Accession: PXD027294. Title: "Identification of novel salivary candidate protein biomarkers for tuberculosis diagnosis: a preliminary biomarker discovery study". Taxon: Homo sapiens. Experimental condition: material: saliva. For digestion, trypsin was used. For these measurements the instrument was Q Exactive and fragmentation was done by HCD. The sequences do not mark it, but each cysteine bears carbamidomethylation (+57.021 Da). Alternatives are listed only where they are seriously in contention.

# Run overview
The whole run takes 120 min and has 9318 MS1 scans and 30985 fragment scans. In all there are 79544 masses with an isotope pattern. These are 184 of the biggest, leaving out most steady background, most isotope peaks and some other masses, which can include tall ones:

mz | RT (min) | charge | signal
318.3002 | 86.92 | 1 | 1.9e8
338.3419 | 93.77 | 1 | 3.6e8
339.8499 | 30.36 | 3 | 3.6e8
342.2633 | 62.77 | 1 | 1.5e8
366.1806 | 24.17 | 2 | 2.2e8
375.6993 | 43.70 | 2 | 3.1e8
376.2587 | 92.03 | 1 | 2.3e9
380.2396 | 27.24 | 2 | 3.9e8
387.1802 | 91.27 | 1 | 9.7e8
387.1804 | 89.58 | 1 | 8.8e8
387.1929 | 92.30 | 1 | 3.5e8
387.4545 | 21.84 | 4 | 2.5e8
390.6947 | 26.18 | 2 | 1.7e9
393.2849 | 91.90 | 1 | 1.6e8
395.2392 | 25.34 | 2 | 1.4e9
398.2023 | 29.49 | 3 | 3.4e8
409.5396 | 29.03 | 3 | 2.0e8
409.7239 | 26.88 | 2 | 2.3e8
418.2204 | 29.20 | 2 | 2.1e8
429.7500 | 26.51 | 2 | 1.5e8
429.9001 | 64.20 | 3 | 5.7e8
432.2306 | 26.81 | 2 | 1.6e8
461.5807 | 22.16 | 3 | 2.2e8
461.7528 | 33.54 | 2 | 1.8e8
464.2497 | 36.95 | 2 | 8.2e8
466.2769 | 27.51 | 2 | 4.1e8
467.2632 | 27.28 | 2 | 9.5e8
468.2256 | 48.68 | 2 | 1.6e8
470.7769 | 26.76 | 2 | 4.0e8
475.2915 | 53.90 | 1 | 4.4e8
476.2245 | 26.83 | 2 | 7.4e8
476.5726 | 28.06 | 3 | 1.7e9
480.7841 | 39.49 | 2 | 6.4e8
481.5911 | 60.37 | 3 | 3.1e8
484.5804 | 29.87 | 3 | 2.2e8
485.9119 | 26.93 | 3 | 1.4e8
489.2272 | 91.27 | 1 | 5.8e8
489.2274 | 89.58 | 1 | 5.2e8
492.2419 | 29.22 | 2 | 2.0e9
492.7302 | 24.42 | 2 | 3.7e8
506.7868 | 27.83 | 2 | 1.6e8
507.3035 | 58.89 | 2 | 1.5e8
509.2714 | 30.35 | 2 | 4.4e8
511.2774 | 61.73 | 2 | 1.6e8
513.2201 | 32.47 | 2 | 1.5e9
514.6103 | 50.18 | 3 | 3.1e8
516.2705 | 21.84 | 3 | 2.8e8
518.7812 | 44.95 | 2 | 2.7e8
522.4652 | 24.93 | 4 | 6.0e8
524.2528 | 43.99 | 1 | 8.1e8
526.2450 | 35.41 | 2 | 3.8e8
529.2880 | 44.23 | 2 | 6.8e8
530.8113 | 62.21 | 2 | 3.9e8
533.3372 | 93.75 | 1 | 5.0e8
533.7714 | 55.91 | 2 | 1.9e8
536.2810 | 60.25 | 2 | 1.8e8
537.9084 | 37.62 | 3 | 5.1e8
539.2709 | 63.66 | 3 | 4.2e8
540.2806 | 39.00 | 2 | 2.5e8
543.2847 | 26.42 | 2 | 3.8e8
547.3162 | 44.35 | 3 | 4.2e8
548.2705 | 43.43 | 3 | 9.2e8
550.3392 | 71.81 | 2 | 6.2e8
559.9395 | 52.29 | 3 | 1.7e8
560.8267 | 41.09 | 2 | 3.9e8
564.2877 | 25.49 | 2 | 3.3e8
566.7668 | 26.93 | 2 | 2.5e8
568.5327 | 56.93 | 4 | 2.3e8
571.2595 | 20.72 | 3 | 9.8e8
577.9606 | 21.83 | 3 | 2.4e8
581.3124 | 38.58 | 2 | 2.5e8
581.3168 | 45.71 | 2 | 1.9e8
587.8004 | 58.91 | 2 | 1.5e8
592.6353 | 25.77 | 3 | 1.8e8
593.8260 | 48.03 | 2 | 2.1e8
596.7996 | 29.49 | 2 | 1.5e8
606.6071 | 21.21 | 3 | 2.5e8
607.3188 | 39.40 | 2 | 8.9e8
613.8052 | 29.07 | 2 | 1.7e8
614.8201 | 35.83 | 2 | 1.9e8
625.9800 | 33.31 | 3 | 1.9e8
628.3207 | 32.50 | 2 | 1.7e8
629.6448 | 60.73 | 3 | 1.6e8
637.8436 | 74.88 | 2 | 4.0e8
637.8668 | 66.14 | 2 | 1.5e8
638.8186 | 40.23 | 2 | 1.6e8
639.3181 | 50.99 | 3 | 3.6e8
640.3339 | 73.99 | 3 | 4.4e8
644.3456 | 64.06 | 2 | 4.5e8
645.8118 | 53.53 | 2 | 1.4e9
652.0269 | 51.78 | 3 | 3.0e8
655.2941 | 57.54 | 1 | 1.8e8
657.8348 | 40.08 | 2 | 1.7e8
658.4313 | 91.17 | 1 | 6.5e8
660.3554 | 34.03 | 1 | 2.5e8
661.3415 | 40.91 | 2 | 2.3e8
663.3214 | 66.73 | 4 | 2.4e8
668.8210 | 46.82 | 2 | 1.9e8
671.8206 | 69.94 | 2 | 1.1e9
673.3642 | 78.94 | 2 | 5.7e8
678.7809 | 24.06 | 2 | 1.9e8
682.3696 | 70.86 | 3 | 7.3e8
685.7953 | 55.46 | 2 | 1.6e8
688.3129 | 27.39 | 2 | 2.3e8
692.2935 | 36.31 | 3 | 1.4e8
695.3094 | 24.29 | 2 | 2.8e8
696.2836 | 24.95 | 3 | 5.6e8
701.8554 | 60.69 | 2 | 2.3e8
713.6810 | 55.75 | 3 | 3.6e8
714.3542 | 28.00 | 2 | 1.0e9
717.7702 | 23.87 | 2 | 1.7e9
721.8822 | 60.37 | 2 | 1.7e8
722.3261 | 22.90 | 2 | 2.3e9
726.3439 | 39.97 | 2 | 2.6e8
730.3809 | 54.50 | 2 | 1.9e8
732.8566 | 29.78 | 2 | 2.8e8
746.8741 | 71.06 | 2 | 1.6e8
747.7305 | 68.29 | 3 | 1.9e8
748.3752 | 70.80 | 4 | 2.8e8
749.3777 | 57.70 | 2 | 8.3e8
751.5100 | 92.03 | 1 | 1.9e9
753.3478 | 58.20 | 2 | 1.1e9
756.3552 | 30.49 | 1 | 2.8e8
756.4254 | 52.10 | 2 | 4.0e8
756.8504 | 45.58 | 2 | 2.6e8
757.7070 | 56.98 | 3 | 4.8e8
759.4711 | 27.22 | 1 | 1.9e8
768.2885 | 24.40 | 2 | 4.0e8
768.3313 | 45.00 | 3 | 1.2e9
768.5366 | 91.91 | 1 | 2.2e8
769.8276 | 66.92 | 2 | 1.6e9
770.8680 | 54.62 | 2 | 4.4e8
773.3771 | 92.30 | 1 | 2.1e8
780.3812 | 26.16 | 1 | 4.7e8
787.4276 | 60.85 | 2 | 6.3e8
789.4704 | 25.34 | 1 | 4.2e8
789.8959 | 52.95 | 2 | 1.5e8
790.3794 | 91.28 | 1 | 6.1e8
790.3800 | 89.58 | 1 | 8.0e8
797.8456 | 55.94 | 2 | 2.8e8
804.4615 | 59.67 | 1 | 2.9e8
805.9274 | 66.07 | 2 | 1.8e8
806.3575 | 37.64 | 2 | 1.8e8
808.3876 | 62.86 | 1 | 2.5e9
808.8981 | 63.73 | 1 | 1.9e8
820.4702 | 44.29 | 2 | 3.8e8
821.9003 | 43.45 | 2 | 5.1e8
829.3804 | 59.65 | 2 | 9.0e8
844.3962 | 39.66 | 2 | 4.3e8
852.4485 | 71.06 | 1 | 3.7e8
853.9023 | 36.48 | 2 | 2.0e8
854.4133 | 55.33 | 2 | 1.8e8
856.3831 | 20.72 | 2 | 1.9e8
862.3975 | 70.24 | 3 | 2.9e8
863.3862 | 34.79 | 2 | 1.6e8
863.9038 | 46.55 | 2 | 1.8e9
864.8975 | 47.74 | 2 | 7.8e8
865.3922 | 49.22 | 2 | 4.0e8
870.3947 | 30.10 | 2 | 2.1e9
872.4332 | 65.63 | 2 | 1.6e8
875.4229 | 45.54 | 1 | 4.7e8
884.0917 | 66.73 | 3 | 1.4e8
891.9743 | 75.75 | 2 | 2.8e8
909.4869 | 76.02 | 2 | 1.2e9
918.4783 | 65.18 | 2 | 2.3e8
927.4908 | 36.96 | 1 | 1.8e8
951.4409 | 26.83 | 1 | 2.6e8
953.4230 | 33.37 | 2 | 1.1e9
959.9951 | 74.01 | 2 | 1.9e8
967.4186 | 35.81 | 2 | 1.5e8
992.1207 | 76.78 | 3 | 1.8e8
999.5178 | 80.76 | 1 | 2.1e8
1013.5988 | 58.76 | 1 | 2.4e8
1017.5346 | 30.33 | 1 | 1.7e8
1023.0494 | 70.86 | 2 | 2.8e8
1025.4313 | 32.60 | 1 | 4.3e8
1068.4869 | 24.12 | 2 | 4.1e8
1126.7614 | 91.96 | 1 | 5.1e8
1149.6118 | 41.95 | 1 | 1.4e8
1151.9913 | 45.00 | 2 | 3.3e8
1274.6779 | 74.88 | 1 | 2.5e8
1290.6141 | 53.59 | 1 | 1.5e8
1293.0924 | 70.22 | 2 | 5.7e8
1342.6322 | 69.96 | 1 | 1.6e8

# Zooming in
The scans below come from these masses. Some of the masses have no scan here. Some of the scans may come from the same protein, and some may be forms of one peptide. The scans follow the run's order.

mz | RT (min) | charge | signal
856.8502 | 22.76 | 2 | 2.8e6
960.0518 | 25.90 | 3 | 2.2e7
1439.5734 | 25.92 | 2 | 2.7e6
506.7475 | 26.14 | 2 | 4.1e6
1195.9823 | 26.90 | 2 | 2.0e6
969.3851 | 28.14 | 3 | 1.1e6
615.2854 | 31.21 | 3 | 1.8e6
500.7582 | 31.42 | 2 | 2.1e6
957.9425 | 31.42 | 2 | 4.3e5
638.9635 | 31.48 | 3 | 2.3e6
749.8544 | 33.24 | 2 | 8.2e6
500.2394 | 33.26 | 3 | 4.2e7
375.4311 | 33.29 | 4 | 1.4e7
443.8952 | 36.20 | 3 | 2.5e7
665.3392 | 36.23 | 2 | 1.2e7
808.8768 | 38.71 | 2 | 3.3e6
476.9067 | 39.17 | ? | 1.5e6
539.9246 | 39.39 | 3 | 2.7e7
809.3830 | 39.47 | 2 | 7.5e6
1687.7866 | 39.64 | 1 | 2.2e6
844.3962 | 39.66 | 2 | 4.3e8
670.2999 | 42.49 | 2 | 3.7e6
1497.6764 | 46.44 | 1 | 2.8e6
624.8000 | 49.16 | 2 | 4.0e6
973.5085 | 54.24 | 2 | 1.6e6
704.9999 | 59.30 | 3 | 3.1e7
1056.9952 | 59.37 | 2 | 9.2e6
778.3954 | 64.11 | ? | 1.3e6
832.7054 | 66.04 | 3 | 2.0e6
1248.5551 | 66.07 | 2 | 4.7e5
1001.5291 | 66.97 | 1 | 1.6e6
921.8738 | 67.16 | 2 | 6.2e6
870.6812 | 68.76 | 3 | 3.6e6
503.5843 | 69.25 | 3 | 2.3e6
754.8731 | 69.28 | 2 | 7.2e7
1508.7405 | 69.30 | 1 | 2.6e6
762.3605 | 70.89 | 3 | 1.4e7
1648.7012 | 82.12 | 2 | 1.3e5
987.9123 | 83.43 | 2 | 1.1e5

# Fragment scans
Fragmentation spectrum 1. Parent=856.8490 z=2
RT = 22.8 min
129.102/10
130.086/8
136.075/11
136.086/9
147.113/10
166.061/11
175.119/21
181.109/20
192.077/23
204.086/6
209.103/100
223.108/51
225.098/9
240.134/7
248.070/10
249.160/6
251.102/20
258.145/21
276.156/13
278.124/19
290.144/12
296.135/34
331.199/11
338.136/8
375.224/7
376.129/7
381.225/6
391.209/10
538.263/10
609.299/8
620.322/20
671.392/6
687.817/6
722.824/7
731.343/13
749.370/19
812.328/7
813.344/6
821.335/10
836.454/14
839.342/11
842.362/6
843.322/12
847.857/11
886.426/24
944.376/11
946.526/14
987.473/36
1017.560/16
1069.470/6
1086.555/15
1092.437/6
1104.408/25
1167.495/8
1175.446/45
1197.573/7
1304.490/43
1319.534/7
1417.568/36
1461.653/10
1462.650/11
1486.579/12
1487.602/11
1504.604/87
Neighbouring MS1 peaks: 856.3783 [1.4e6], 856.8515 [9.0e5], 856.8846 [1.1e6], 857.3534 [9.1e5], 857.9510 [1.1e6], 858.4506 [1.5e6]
Top candidate: AHSLEACTCTYEDR
Confidence: 99%
Matched peaks:
b(2)	209.103
y(12)	1504.604
y(9)	1175.446
y(10)	1304.490
y(11)	1417.568
b(3)	296.135
y(8)	1104.408
y(1)	175.119
a(2)	181.109
b(3)-H2O	278.124
y(6)	843.322
y(2)	290.144
y(7)	944.376
imm(Y)	136.075
b(5)	538.263
y(13) 2+	821.335
b(4)-H2O	391.209
int HS	225.098
b(6)	609.299
y(13)-H2O 2+	812.328

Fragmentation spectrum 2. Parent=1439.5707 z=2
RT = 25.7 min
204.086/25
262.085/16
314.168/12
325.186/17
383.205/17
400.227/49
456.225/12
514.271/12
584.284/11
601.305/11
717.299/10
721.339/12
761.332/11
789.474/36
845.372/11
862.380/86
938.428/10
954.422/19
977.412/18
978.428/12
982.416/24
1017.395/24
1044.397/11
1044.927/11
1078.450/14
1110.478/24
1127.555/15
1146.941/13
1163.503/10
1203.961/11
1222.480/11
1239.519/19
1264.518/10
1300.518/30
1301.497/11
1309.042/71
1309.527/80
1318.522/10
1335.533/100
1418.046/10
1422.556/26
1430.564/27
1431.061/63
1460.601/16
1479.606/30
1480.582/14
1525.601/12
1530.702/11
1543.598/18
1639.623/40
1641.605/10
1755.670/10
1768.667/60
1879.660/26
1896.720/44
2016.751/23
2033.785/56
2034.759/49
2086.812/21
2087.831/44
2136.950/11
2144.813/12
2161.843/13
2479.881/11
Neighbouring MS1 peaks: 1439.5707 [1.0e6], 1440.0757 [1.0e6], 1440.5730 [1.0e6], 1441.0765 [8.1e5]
Top candidate: TCPLNMQHQECGSPCTDTCSNPQR
Confidence: 99%
Matched peaks:
y(11)	1335.533
y(7)	862.380
y(22) 2+	1309.042
p-NH3 2+	1431.061
y(15)	1768.667
y(17)	2033.785
y(3)	400.227
y(16)	1896.720
y(14)	1639.623
y(22)-NH3 2+	1300.518
y(13)	1479.606
p-H2O 2+	1430.564
y(12)	1422.556
y(17) 2+	1017.395
b(8)	982.416
b(9)	1110.478
b(17)	2016.751
b(10)	1239.519
a(8)	954.422
y(8)	977.412
b(13)	1543.598
int PLN	325.186
y(3)-NH3	383.205
b(2)	262.085
y(9)	1078.450
y(18)	2161.843
y(19) 2+	1146.941
int PLNMQH	721.339
y(4)	514.271
int PLNM	456.225
y(18)-NH3	2144.813
b(13)-H2O	1525.601
y(6)	761.332
y(5)-NH3	584.284
b(7)	845.372
b(10)-NH3	1222.480
y(20) 2+	1203.961
y(5)	601.305
y(11)-NH3	1318.522
b(6)	717.299

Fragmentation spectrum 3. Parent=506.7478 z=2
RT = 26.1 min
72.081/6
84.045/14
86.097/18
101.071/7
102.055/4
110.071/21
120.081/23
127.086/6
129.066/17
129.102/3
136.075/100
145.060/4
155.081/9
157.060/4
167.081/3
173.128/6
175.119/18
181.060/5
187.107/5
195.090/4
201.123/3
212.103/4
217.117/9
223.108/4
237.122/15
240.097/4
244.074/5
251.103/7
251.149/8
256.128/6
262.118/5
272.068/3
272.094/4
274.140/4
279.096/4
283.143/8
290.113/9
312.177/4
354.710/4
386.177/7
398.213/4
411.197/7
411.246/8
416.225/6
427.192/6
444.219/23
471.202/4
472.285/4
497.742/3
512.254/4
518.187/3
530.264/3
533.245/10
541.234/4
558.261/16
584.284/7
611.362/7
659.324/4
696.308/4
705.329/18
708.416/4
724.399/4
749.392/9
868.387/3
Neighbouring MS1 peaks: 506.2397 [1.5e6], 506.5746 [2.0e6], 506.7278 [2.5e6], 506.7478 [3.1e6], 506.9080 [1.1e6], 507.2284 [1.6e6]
Top candidate: QCSILHGPT
Confidence: 70%
Matched peaks:
imm(H)	110.071
imm(L/I)	86.097
imm(Q-NH3)	84.045
y(2)	217.117
y(4)	411.197
a(1)	101.071
b(5)-H2O	584.284
y(3)-H2O	256.128
y(3)	274.140
b(4)-H2O	471.202
y(1)-H2O	102.055
y(7)	724.399
b(2)-NH3	272.068
p-H2O 2+	497.742

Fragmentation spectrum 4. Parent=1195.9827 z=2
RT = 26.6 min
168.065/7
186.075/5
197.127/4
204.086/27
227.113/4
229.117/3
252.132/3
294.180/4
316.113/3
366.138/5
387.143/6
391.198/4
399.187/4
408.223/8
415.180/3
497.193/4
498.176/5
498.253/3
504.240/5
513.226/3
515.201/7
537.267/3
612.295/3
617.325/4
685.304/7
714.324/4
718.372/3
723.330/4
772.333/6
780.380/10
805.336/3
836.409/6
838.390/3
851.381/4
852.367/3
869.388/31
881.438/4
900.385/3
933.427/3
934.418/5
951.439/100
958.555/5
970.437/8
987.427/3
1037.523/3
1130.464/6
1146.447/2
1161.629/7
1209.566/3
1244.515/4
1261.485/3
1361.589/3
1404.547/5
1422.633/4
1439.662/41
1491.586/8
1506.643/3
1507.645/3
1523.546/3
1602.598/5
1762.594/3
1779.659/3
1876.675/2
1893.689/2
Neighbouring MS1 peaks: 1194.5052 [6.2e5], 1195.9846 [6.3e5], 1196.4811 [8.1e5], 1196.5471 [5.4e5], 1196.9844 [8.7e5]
Top candidate: VPTAENCQSCNCTPSGIQCAH
Confidence: 99%
Matched peaks:
y(8)	869.388
y(9)	970.437
y(13)	1491.586
y(4)	515.201
y(6)	685.304
b(7)	772.333
y(3)	387.143
y(10)	1130.464
y(12)	1404.547
y(4)-NH3	498.176
b(14)-NH3	1602.598
y(4)-H2O	497.193
y(11)	1244.515
int PTAE	399.187
b(2)	197.127
y(2)	227.113
y(8)-H2O	851.381
y(15)	1779.659
b(8)	900.385
b(6)	612.295
b(5)	498.253
y(8)-NH3	852.367
b(11)	1261.485
b(9)	987.427
int PTAEN	513.226
y(16)-NH3	1876.675
y(20) 2+	1146.447
y(16)	1893.689

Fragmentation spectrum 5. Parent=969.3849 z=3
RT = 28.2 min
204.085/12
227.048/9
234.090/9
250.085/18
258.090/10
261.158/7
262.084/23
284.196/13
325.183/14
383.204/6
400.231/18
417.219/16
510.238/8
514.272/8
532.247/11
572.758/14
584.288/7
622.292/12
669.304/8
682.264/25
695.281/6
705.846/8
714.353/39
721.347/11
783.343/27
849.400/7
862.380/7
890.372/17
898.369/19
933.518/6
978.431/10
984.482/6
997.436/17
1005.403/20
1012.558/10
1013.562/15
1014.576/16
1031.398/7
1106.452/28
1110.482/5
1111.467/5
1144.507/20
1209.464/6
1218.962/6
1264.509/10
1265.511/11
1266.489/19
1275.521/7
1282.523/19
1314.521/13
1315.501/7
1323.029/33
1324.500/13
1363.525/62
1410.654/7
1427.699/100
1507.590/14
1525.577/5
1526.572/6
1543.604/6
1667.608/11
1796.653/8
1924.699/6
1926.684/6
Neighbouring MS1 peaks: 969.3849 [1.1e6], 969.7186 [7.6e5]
Top candidate: TCPLNMQHQECGSPCTDTCS(fo)NPQR
Confidence: 45%
Not ruled out: TCPLNMQHQECGSPCTDT(fo)CSNPQR - 45%
Matched peaks for the first candidate:
y(11)	1363.525
y(22) 2+	1323.029
y(9)	1106.452
y(11) 2+	682.264
b(2)	262.084
y(8)	1005.403
y(10)	1266.489
y(3)	400.231
y(7)	890.372
y(13)	1507.590
int PLN	325.183
y(22)-NH3 2+	1314.521
y(14)	1667.608
y(21)-H2O 2+	1265.511
int PLNMQH	721.347
a(2)	234.090
y(15)	1796.653
y(4)	514.272
int PLNMQ	584.288
y(17) 2+	1031.398
b(13)-NH3	1526.572
b(13)	1543.604
y(3)-NH3	383.204
y(16)	1924.699
y(20)-NH3 2+	1209.464
b(13)-H2O	1525.577
b(9)	1110.482

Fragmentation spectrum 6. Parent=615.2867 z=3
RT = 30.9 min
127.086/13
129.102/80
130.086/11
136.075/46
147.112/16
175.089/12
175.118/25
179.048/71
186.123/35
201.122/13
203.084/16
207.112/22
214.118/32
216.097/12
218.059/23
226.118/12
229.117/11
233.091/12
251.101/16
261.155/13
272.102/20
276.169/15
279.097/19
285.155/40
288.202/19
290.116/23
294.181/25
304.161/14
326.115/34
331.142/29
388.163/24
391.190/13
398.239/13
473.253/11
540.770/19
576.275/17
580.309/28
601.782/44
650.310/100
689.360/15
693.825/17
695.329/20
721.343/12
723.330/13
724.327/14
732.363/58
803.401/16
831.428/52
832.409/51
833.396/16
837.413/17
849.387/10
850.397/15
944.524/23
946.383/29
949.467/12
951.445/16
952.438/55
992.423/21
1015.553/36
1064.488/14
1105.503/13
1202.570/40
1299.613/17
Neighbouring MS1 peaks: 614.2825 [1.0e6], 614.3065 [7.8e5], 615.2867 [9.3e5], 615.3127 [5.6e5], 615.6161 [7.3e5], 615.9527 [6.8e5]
Top candidate: NSQQSPPLCHDYELR
Confidence: 99%
Matched peaks:
y(10) 2+	650.310
imm(Y)	136.075
y(9) 2+	601.782
y(9)	1202.570
y(4)	580.309
y(1)	175.118
y(7)	992.423
y(5)	695.329
y(2)	288.202
y(10)	1299.613
y(11) 2+	693.825
y(8)	1105.503

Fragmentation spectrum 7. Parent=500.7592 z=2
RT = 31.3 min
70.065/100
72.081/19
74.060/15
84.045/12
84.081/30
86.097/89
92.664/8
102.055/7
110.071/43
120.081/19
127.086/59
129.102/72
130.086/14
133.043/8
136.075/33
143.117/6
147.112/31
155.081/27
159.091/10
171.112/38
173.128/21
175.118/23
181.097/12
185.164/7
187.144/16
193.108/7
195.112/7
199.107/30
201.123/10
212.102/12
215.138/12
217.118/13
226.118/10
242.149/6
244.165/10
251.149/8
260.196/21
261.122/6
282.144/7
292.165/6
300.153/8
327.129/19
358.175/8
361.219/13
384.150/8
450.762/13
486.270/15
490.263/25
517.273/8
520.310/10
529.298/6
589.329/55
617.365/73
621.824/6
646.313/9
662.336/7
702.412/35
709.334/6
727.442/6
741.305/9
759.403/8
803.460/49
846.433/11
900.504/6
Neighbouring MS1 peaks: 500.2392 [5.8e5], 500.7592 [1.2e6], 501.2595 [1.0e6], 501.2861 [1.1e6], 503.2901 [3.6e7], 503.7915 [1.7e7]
Top candidate: GPGGDPPYKI
Confidence: 98%
Matched peaks:
imm(P)	70.065
imm(L/I)	86.097
y(5)	617.365
a(2)	127.086
imm(Y)	136.075
imm(K-NH3)	84.081
b(2)	155.081
y(2)	260.196
int PGGD	327.129
int PPYK	486.270
b(3)	212.102
y(8)	846.433
y(4)	520.310
b(5)	384.150
int PPY	358.175

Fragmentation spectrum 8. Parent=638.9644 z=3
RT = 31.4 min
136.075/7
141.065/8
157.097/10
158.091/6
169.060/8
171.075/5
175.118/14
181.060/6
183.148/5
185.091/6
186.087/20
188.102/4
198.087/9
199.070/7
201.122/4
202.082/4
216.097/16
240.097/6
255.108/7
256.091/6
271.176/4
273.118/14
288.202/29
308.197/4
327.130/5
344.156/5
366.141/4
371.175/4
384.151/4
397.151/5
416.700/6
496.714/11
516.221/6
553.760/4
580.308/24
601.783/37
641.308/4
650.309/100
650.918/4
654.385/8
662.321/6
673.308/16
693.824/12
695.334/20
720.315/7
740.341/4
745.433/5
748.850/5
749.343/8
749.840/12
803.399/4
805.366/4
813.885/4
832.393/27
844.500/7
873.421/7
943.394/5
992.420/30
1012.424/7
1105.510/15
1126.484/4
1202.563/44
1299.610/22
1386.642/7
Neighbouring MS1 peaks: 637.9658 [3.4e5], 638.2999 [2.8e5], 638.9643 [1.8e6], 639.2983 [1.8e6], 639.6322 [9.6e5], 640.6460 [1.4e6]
Relative to scan 6, this peptide measures about 71.03 Da heavier. The peaks in common include scan 6's y(5), y(7), y(8), y(9), y(9) 2+, y(10), y(10) 2+ and y(11) 2+.
Top candidate: ANSQQSPPLCHDYELR
Confidence: 99%
Matched peaks:
y(10) 2+	650.309
y(9)	1202.563
y(9) 2+	601.783
y(7)	992.420
y(2)	288.202
y(6)	832.393
y(4)	580.308
y(10)	1299.610
b(2)	186.087
y(5)	695.334
int SQ	216.097
y(8)	1105.510
y(1)	175.118
b(3)	273.118
y(11) 2+	693.824
y(12)-NH3 2+ 13C	749.840
y(7) 2+	496.714
int SP-CO	157.097
int SQ-H2O	198.087
y(12)-NH3 2+	749.343
b(2)-NH3	169.060
y(11)	1386.642
imm(Y)	136.075
int PPLCHD	720.315
b(3)-H2O	255.108
int SP	185.091
y(6) 2+	416.700
a(2)	158.091
b(3)-NH3	256.091
y(12)-H2O 2+	748.850
int SQQ	344.156
b(4)-NH3	384.151
int PPL	308.197
int PLC	371.175
int NS	202.082
y(10)-H2O 2+	641.308
y(2)-NH3	271.176
int SQ-CO	188.102

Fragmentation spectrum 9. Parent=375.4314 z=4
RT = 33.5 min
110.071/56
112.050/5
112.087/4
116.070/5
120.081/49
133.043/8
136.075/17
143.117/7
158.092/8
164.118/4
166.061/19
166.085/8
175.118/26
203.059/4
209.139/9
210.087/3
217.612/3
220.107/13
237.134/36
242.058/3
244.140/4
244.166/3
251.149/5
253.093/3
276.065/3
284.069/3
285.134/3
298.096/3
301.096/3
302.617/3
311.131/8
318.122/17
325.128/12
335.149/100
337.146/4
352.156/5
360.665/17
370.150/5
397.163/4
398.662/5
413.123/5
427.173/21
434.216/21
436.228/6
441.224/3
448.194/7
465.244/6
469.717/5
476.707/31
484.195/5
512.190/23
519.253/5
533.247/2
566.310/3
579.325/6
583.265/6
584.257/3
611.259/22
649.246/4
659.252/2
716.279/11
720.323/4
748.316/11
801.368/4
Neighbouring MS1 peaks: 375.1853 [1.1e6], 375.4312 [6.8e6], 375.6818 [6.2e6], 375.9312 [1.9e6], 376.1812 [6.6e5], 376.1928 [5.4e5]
Top candidate: VHCDVHFGLVCR
Confidence: 99%
Matched peaks:
y(2)	335.149
imm(H)	110.071
imm(F)	120.081
b(2)	237.134
b(8) 2+	476.707
y(1)	175.118
b(4)	512.190
b(5)	611.259
y(3)	434.216
y(2)-NH3	318.122
b(6)	748.316
a(2)	209.139
imm(C(cam))	133.043
y(1)-NH3	158.092
b(7) 2+	448.194
a(5)	583.265
a(4)	484.195
int HCD	413.123
a(6)	720.323
imm(R-NH3)	112.087
b(3)	397.163
int VHFG	441.224
int HC	298.096
y(3) 2+	217.612
int CD	276.065
int HF	285.134
b(9) 2+	533.247

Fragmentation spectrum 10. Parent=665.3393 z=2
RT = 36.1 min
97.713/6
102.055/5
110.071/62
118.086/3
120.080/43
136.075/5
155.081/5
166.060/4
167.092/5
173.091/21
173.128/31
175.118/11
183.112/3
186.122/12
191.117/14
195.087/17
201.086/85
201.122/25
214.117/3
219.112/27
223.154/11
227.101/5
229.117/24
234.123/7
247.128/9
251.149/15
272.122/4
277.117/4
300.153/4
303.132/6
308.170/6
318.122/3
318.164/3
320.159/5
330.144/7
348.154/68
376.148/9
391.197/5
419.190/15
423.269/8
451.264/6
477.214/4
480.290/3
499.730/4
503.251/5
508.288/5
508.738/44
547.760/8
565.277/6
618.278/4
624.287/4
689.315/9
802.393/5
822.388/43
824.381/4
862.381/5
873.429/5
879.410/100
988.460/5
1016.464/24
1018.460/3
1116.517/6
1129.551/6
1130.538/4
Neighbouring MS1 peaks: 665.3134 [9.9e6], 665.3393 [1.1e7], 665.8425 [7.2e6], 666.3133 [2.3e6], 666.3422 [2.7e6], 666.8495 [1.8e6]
Top candidate: SILHGPTFAACR
Confidence: 99%
Matched peaks:
y(8)	879.410
imm(H)	110.071
y(9) 2+	508.738
y(7)	822.388
imm(F)	120.080
a(2)	173.128
int FA	219.112
b(2)	201.122
y(9)	1016.464
int HG	195.087
int LH	251.149
int FA-CO	191.117
y(1)	175.118
int LH-CO	223.154
a(4)	423.269
y(10)	1129.551
int LHG	308.170
y(10) 2+	565.277
b(4)	451.264
b(5)	508.288
int TFAA	391.197
int HG-CO	167.092
int GP	155.081
y(8)-NH3	862.381
int TFA	320.159
y(9)-H2O 2+	499.730
y(5)	624.287
a(5)	480.290
y(2)-NH3	318.122
b(2)-H2O	183.112

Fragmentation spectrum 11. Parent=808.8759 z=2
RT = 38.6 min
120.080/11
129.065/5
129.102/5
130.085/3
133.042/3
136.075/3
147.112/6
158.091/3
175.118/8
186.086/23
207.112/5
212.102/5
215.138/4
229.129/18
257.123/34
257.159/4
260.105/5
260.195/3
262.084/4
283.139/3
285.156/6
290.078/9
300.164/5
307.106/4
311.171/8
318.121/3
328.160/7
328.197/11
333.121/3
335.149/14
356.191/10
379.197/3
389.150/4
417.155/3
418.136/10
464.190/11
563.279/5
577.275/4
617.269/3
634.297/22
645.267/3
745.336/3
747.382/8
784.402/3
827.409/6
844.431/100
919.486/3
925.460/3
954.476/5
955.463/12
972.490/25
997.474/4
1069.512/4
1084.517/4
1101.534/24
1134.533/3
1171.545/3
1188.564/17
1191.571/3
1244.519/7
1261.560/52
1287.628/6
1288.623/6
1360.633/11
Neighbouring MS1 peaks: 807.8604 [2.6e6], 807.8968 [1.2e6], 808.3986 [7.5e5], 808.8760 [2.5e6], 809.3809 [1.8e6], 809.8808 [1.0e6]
Top candidate: AGGAVCEQPLGLECR
Confidence: 99%
Matched peaks:
y(7)	844.431
y(10)	1261.560
b(4)	257.123
y(8)	972.490
y(9)	1101.534
b(3)	186.086
y(5)	634.297
a(4)	229.129
y(2)	335.149
y(8)-NH3	955.463
y(3)	464.190
y(11)	1360.633
a(5)	328.197
int CEQ	418.136
b(5)	356.191
int CE	290.078
y(6)	747.382
y(1)	175.118
y(7)-NH3	827.409
int GGAV	285.156
int VC	260.105
y(8)-H2O	954.476
b(2)	129.065
int CE-CO	262.084
y(4)	577.275
int VCE	389.150
y(9)-NH3	1084.517
y(2)-NH3	318.121
y(5)-NH3	617.269
b(7)	645.267
imm(C(cam))	133.042
a(3)	158.091

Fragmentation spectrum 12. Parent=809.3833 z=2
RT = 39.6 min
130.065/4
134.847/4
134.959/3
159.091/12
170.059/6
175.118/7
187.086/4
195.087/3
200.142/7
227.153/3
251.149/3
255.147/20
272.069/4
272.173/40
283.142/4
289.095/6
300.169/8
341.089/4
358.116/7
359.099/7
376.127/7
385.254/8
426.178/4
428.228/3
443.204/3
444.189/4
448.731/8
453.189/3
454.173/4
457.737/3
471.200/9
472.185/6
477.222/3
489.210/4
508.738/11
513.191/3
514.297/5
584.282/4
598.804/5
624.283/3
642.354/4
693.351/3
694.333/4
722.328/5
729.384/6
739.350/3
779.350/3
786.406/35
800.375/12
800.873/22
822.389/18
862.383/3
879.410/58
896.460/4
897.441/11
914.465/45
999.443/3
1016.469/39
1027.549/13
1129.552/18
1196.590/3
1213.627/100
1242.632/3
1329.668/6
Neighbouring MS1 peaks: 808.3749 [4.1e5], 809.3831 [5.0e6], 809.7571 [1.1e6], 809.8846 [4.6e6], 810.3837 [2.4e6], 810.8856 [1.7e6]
Relative to scan 10, this peptide measures about 288.09 Da heavier. The peaks in common include that scan's y(1), y(7), y(8), y(9), y(9) 2+ and y(10). Shifted by that mass: that scan's b(2) to 489.210 (b(4) here), b(4) to 739.350 (b(6) here).
Top candidate: QCSILHGPTFAACR
Confidence: 99%
Matched peaks:
y(8)	879.410
y(9)	1016.469
p-NH3 2+	800.873
y(7)	822.389
y(10)	1129.552
p-H2O 2+	800.375
y(9) 2+	508.738
b(4)-H2O	471.200
b(3)	376.127
b(3)-NH3	359.099
b(3)-H2O	358.116
y(1)	175.118
b(4)-NH3	472.185
y(12)	1329.668
b(2)	289.095
b(13) 2+	722.328
b(5)-H2O	584.282
b(2)-NH3	272.069
b(4)	489.210
y(8)-NH3	862.383
y(9)-NH3	999.443
y(11)	1242.632
y(4)	477.222
b(6)	739.350
b(7)-NH3	779.350

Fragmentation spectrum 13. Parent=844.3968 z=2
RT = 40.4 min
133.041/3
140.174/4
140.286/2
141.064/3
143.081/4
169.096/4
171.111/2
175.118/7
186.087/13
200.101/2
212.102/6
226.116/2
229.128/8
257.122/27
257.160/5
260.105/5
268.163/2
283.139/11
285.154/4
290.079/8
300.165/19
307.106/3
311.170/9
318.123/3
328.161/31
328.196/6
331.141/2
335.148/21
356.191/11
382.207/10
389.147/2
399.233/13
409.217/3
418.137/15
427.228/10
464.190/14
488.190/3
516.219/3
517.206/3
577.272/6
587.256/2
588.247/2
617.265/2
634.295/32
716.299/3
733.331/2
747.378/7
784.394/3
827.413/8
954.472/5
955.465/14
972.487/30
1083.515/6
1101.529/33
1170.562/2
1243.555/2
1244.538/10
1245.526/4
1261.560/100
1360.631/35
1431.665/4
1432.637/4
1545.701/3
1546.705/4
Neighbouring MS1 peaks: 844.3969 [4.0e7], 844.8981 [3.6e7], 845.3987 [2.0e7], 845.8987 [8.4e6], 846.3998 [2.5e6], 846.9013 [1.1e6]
Relative to scan 11, this peptide measures about 71.04 Da heavier. Recurring here: scan 11's y(3), y(4), y(5), y(6), y(8), y(9), y(10) and y(11). Moved by the same mass: that scan's b(2) to 200.101 (b(3) here), b(3) to 257.122 (b(4) here), b(4) to 328.161 (b(5) here), b(5) to 427.228 (b(6) here), b(7) to 716.299 (b(8) here).
Top candidate: AAGGAVCEQPLGLECR
Confidence: 99%
Matched peaks:
y(10)	1261.560
y(11)	1360.631
y(9)	1101.529
y(5)	634.295
b(5)	328.161
y(8)	972.487
b(4)	257.122
y(2)	335.148
a(5)	300.165
int CEQ	418.137
y(8)-NH3	955.465
y(3)	464.190
int AGG	186.087
a(6)	399.233
b(6)	427.228
y(10)-NH3	1244.538
a(4)	229.128
int CE	290.079
y(1)	175.118
y(6)	747.378
y(4)	577.272
y(9)-H2O	1083.515
int VC	260.105
y(8)-H2O	954.472
y(14) 13C	1546.705
y(12)	1431.665
int GGAV	285.154
b(2)	143.081
y(14)	1545.701
y(2)-NH3	318.123
int VCEQ	517.206
b(6)-H2O	409.217
b(8)	716.299
imm(C(cam))	133.041
b(3)	200.101
y(5)-NH3	617.265
int VCE	389.147
y(10)-H2O	1243.555
int PLG	268.163
int AV	171.111
int QP	226.116
b(7)	587.256
int AVC	331.141

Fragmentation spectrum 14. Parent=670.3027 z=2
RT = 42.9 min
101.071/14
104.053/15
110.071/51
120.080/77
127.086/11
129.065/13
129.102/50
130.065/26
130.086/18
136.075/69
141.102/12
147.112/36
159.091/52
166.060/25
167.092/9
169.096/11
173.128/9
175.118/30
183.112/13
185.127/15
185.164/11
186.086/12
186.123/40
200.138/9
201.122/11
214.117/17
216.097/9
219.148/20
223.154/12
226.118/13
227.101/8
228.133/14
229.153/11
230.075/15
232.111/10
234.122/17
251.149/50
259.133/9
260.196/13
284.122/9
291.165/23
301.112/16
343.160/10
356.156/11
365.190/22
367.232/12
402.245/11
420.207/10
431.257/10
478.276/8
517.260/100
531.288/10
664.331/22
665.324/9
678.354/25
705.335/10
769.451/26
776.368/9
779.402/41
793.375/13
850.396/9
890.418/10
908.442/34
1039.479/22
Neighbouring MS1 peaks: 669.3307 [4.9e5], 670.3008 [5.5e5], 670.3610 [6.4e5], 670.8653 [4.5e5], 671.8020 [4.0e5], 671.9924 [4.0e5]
Top candidate: AGGDMETFENIR
Confidence: 99%
Matched peaks:
imm(F)	120.080
y(6)	779.402
y(7)	908.442
y(1)	175.118
y(5)	678.354
y(8)	1039.479
b(4)	301.112
int GGD	230.075
imm(M)	104.053
a(2)	101.071
b(2)	129.065
b(3)	186.086
y(3)	402.245
y(4)	531.288

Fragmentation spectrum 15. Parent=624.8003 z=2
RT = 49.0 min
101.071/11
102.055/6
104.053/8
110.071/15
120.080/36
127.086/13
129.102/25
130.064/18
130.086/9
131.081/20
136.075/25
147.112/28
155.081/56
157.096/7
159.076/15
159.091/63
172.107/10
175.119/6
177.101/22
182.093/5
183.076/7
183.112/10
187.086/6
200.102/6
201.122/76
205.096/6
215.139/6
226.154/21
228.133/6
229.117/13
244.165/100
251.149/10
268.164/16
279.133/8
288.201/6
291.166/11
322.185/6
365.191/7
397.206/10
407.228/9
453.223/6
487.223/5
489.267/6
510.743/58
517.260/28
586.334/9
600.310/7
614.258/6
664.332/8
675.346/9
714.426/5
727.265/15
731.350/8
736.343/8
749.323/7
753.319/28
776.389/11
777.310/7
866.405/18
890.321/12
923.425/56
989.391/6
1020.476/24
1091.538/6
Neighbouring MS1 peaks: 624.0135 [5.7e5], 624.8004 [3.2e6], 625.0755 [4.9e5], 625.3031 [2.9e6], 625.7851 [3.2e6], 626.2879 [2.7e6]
Top candidate: DLPGLEGCYPK
Confidence: 99%
Matched peaks:
y(2)	244.165
a(2)	201.122
y(9) 2+	510.743
int PG	155.081
y(8)	923.425
y(1)	147.112
y(6)	753.319
imm(Y)	136.075
y(1)-H2O	129.102
y(9)	1020.476
y(2)-H2O	226.154
y(7)	866.405
int LPG	268.164
b(2)	229.117
int PG-CO	127.086
int PGLE	397.206
y(1)-NH3	130.086
y(3)	407.228
b(7)-H2O	664.332
int PGLEGC	614.258
imm(E)	102.055

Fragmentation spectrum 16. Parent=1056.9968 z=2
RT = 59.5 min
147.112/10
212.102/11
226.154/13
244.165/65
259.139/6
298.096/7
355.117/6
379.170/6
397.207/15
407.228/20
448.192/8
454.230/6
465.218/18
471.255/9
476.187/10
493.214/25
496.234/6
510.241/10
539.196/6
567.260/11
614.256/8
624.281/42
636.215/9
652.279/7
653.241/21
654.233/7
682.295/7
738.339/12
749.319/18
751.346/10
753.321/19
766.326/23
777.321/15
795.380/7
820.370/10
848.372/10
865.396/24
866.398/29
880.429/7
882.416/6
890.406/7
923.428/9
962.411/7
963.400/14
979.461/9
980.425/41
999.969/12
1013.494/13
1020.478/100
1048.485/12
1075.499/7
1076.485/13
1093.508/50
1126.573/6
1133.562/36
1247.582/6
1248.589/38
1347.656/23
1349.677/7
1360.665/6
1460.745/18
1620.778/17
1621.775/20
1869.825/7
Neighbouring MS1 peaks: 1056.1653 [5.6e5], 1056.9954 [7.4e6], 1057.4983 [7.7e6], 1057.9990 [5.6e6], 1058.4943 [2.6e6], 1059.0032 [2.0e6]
Relative to scan 15, this peptide measures about 864.39 Da heavier. Recurring here: that scan's y(1), y(2), y(3), y(6), y(7), y(8) and y(9). Moved by the same mass: scan 15's b(2) to 1093.508 (b(10) here).
Top candidate: NPSGHCLVDLPGLEGCYPK
Confidence: 99%
Matched peaks:
y(9)	1020.478
y(2)	244.165
b(10)	1093.508
y(5)	624.281
b(9)	980.425
y(11)	1248.589
y(10)	1133.562
y(7)	866.398
b(5)	493.214
b(8)	865.396
y(12)	1347.656
b(7)	766.326
b(6)	653.241
y(14) 13C	1621.775
y(3)	407.228
y(6)	753.321
a(5)	465.218
y(13)	1460.745
y(14)	1620.778
int PGLE	397.207
b(9)-NH3	963.400
b(10)-NH3	1076.485
y(2)-H2O	226.154
p-NH3 2+	1048.485
y(18) 2+	999.969
y(4)	567.260
b(2)	212.102
b(5)-NH3	476.187
b(8)-NH3	848.372
y(1)	147.112
y(8)	923.428
b(6)-NH3	636.215
int PGLEGC	614.256
b(9)-H2O	962.411
int HC	298.096
b(17)	1869.825
b(10)-H2O	1075.499
b(12)	1247.582
int PSGH	379.170
b(13)	1360.665
int GHC	355.117
int PGLEG	454.230

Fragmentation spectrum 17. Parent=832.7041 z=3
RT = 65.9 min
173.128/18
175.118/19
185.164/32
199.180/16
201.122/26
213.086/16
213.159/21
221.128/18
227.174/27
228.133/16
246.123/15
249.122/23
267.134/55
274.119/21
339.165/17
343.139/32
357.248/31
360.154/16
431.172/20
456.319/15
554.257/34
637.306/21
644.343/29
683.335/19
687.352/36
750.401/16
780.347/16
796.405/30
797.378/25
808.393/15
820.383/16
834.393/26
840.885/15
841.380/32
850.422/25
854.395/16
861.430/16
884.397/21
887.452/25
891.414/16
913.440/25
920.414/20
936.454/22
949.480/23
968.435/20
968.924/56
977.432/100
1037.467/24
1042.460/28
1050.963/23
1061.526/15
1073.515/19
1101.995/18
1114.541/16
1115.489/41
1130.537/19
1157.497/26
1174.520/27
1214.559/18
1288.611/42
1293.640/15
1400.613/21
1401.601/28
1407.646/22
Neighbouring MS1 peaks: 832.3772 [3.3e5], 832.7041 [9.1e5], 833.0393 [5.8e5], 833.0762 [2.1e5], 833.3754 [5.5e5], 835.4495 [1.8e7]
Top candidate: WSSWYNGHRPEPGLGGGDFETF
Confidence: 90%
Matched peaks:
b(18) 2+	977.432
b(18)-NH3 2+	968.924
y(2)	267.134
b(20) 2+	1115.489
b(3)-H2O	343.139
b(19)-NH3 2+	1042.460
b(9)	1174.520
b(14) 2+	834.393
b(9)-NH3	1157.497
b(19) 2+	1050.963
y(2)-H2O	249.122
b(11)	1400.613
b(2)	274.119
b(18)-H2O 2+	968.435
int GLG	228.133
b(16) 2+	891.414
b(15)-NH3 2+	854.395
a(2)	246.123

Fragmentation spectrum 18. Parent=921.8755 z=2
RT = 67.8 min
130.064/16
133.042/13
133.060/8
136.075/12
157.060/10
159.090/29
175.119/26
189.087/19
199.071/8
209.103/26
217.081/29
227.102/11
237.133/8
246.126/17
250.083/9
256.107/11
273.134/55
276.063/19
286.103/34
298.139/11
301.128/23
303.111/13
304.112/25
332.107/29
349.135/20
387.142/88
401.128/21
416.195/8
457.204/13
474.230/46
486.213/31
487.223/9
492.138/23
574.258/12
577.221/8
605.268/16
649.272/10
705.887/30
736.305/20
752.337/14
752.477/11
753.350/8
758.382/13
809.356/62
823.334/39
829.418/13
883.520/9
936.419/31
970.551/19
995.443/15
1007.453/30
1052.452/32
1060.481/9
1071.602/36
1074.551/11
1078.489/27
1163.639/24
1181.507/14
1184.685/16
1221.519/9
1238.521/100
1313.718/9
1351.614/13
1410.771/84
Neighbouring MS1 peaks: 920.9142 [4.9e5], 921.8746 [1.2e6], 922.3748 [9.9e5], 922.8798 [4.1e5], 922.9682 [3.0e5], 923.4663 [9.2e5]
Top candidate: SEDCLCAALSSYVHAC
Confidence: 99%
Matched peaks:
y(11)	1238.521
y(3)	387.142
y(7)	823.334
y(8)	936.419
y(4)	486.213
y(9)	1007.453
b(3)	332.107
b(2)	217.081
y(10)	1078.489
a(3)	304.112
b(4)	492.138
y(6)	736.305
a(2)	189.087
y(12)	1351.614
imm(C(cam))	133.042
int CAA	303.111
imm(Y)	136.075
y(5)	649.272
y(10)-H2O	1060.481
y(2)	250.083
b(2)-H2O	199.071
int LCAA	416.195

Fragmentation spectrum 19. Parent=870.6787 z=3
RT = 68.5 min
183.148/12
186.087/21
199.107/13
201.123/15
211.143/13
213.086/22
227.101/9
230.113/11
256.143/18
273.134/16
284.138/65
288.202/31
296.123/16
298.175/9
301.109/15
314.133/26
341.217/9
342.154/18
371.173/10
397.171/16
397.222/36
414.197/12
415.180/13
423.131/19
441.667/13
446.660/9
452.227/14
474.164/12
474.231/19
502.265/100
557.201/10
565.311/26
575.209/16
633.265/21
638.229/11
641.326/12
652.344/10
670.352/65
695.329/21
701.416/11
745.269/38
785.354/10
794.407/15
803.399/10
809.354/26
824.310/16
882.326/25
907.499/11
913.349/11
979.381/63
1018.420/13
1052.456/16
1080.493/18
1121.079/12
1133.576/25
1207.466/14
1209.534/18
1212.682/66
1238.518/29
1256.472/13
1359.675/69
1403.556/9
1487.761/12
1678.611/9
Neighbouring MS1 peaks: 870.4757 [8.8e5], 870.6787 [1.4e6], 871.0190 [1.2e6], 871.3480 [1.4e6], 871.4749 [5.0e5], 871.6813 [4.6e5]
Top candidate: TPDTCPLFCDFYNPHGGCEWH
Confidence: 99%
Matched peaks:
y(8)	979.381
y(6)	745.269
b(3)	314.133
y(7)	882.326
int PLFCD	633.265
int FCD	423.131
y(2)	342.154
b(5)	575.209
b(4)-H2O	397.171
b(3)-H2O	296.123
b(10)	1207.466
b(2)	199.107
b(4)	415.180
y(7) 2+	441.667
y(16) 2+	1018.420
y(10)	1256.472
int PDTC	474.164
y(14) 2+	913.349
int PHGGCE	638.229
int CPL	371.173
b(7)	785.354
b(5)-H2O	557.201
y(13)	1678.611
y(11)	1403.556

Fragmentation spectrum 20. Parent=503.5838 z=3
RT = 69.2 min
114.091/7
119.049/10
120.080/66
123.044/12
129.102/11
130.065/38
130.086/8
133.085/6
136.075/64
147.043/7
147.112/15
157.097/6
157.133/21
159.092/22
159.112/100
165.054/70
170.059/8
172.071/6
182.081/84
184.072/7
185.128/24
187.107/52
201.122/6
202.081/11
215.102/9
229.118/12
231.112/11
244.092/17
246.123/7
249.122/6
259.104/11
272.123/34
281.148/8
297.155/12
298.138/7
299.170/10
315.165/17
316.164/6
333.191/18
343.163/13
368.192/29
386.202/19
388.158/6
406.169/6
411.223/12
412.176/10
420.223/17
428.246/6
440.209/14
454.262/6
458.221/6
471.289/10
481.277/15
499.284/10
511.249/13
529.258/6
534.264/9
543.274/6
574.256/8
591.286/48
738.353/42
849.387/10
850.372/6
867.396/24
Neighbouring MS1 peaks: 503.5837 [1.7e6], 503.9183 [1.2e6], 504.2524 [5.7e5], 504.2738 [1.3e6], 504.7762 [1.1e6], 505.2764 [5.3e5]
Top candidate: SVVGDALEFGNSWK
Confidence: 99%
Matched peaks:
a(2)	159.112
imm(F)	120.080
b(2)	187.107
y(5)	591.286
y(6)	738.353
int VGD	272.123
y(7)	867.396
int AL	185.128
imm(W)	159.092
int AL-CO	157.133
y(2)	333.191
y(3)	420.223
int GDA	244.092
y(1)	147.112
b(5)-H2O	440.209
b(6)-H2O	511.249
int NS	202.081
int GNS	259.104
y(1)-H2O	129.102
y(7)-H2O	849.387
y(4)	534.264
y(1)-NH3	130.086
y(5)-NH3	574.256
int NS-H2O	184.072
b(6)	529.258
y(2)-NH3	316.164
int NSW	388.158
int GN	172.071
y(7)-NH3	850.372
int VG	157.097
b(5)	458.221
int FGNS	406.169

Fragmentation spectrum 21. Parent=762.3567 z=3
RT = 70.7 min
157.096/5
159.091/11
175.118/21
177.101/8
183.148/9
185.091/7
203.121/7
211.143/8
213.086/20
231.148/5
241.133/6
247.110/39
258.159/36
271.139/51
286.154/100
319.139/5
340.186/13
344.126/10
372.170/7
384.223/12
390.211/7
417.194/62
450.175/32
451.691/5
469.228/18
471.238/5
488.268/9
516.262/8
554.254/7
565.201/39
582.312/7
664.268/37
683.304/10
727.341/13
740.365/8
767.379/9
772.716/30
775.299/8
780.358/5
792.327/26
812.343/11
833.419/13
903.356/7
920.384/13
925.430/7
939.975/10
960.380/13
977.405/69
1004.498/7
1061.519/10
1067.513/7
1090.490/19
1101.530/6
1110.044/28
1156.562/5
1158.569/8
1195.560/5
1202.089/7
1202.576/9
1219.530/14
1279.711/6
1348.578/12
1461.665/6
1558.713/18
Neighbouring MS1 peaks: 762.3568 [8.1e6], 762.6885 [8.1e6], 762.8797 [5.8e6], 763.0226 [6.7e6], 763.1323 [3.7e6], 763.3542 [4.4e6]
Top candidate: AAQLPDMPLEELGQQVDCDR
Confidence: 99%
Matched peaks:
y(8)	977.405
b(3)	271.139
y(4)	565.201
y(5)	664.268
y(3)	450.175
y(6)	792.327
y(1)	175.118
int PD	213.086
y(9)	1090.490
int PLEE	469.228
y(13)	1558.713
y(10)	1219.530
b(7)	727.341
y(7)	920.384
y(8)-NH3	960.380
int PLE	340.186
b(4)	384.223
y(11)	1348.578
int PDMPLE	683.304
int PDM	344.126
int LP-CO	183.148
y(6)-NH3	775.299
int LP	211.143
y(7)-NH3	903.356
int PD-CO	185.091
int PLEEL	582.312
y(12)	1461.665
b(11)	1195.560
y(7)-H2O 2+	451.691

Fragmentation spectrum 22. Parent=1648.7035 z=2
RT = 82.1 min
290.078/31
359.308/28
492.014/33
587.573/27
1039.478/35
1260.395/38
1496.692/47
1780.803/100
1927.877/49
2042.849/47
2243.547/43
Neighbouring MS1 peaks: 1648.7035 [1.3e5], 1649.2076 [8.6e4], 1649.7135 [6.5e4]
Top candidate: CEWTEWFDVDFPTSGVAGGDMETFENIR selected as M+1
Confidence: 60%
Matched peaks:
y(17)	1780.803
y(18)	1927.877
y(8)	1039.478
b(2)	290.078

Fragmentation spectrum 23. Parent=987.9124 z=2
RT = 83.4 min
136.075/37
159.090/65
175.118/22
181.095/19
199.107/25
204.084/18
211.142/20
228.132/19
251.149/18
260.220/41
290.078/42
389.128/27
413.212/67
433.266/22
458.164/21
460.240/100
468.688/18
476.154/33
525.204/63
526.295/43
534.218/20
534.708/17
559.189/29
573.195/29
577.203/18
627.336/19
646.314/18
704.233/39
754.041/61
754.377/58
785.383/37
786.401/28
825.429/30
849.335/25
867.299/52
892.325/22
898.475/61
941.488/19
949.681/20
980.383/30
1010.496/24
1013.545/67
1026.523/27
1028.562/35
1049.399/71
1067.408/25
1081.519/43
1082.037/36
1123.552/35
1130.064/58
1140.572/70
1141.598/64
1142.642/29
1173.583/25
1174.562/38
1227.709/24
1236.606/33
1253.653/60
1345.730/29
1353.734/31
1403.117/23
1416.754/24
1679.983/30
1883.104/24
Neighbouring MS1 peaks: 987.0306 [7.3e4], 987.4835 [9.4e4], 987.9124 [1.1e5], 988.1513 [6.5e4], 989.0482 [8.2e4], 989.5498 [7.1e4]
Top candidate: CEWTEWFDVDFPTSGV
Confidence: 80%
Matched peaks:
y(5)	460.240
imm(W)	159.090
b(2)	290.078
b(3)	476.154
b(4)-H2O	559.189
b(6)	892.325
b(4)	577.203

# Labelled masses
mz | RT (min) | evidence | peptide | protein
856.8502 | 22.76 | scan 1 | AHSLEACTCTYEDR | MUC5B
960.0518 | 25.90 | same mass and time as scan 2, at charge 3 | TCPLNMQHQECGSPCTDTCSNPQR | MUC5B
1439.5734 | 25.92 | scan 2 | TCPLNMQHQECGSPCTDTCSNPQR | MUC5B
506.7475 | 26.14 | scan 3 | QCSILHGPT (uncertain) | MUC5B (or a close relative), if the peptide is right
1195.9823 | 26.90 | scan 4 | VPTAENCQSCNCTPSGIQCAH | MUC5B
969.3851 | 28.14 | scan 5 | TCPLNMQHQECGSPCTDTCS(fo)NPQR (site uncertain) | MUC5B
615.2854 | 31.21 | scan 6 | NSQQSPPLCHDYELR | MUC5B
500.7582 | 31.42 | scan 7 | GPGGDPPYKI | MUC5B
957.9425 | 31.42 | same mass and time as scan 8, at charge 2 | ANSQQSPPLCHDYELR | MUC5B
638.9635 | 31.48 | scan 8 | ANSQQSPPLCHDYELR | MUC5B
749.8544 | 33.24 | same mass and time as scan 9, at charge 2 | VHCDVHFGLVCR | MUC5B
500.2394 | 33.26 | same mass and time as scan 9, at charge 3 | VHCDVHFGLVCR | MUC5B
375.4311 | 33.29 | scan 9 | VHCDVHFGLVCR | MUC5B
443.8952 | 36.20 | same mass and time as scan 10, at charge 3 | SILHGPTFAACR | MUC5B
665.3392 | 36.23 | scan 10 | SILHGPTFAACR | MUC5B
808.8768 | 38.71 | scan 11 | AGGAVCEQPLGLECR | MUC5B
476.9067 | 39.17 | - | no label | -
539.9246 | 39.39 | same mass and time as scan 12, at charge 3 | QCSILHGPTFAACR | MUC5B
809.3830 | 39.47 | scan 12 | QCSILHGPTFAACR | MUC5B
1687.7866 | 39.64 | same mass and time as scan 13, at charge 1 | AAGGAVCEQPLGLECR | MUC5B
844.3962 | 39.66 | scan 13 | AAGGAVCEQPLGLECR | MUC5B
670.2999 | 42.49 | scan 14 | AGGDMETFENIR | MUC5B
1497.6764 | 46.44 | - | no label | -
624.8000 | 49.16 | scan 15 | DLPGLEGCYPK | MUC5B
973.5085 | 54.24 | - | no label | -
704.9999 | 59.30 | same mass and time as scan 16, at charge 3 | NPSGHCLVDLPGLEGCYPK | MUC5B
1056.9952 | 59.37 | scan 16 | NPSGHCLVDLPGLEGCYPK | MUC5B
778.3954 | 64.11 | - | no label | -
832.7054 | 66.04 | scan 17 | WSSWYNGHRPEPGLGGGDFETF | MUC5B
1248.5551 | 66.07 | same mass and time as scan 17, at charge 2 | WSSWYNGHRPEPGLGGGDFETF | MUC5B
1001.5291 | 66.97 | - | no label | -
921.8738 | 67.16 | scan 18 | SEDCLCAALSSYVHAC | MUC5B (or a close relative)
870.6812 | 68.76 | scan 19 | TPDTCPLFCDFYNPHGGCEWH | MUC5B
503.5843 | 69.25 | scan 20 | SVVGDALEFGNSWK | MUC5B
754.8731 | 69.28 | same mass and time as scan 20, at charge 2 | SVVGDALEFGNSWK | MUC5B
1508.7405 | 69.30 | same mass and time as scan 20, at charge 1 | SVVGDALEFGNSWK | MUC5B
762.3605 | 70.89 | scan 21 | AAQLPDMPLEELGQQVDCDR | MUC5B
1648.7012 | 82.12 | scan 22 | CEWTEWFDVDFPTSGVAGGDMETFENIR selected as M+1 (uncertain) | MUC5B, if the peptide is right
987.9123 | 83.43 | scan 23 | CEWTEWFDVDFPTSGV (uncertain) | MUC5B, if the peptide is right

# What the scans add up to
- Scans 1, 2, 4, 5, 6, 7, 8, 9, 10, 11, 12, 13, 14, 15, 16, 17, 18, 19, 20 and 21: 19 peptides of Mucin-5B (MUC5B, Q9HC84). These scans cover residues 328-351, 658-673, 977-986, 1043-1056, 1084-1097, 1147-1167, 1181-1199, 1234-1266, 1340-1361, 1382-1401, 1408-1423, 1566-1577, 1804-1815 and 2346-2361 of its 5762 residues. 1 of the peptides could also come from a close relative. Scans 3, 22 and 23 may belong here too.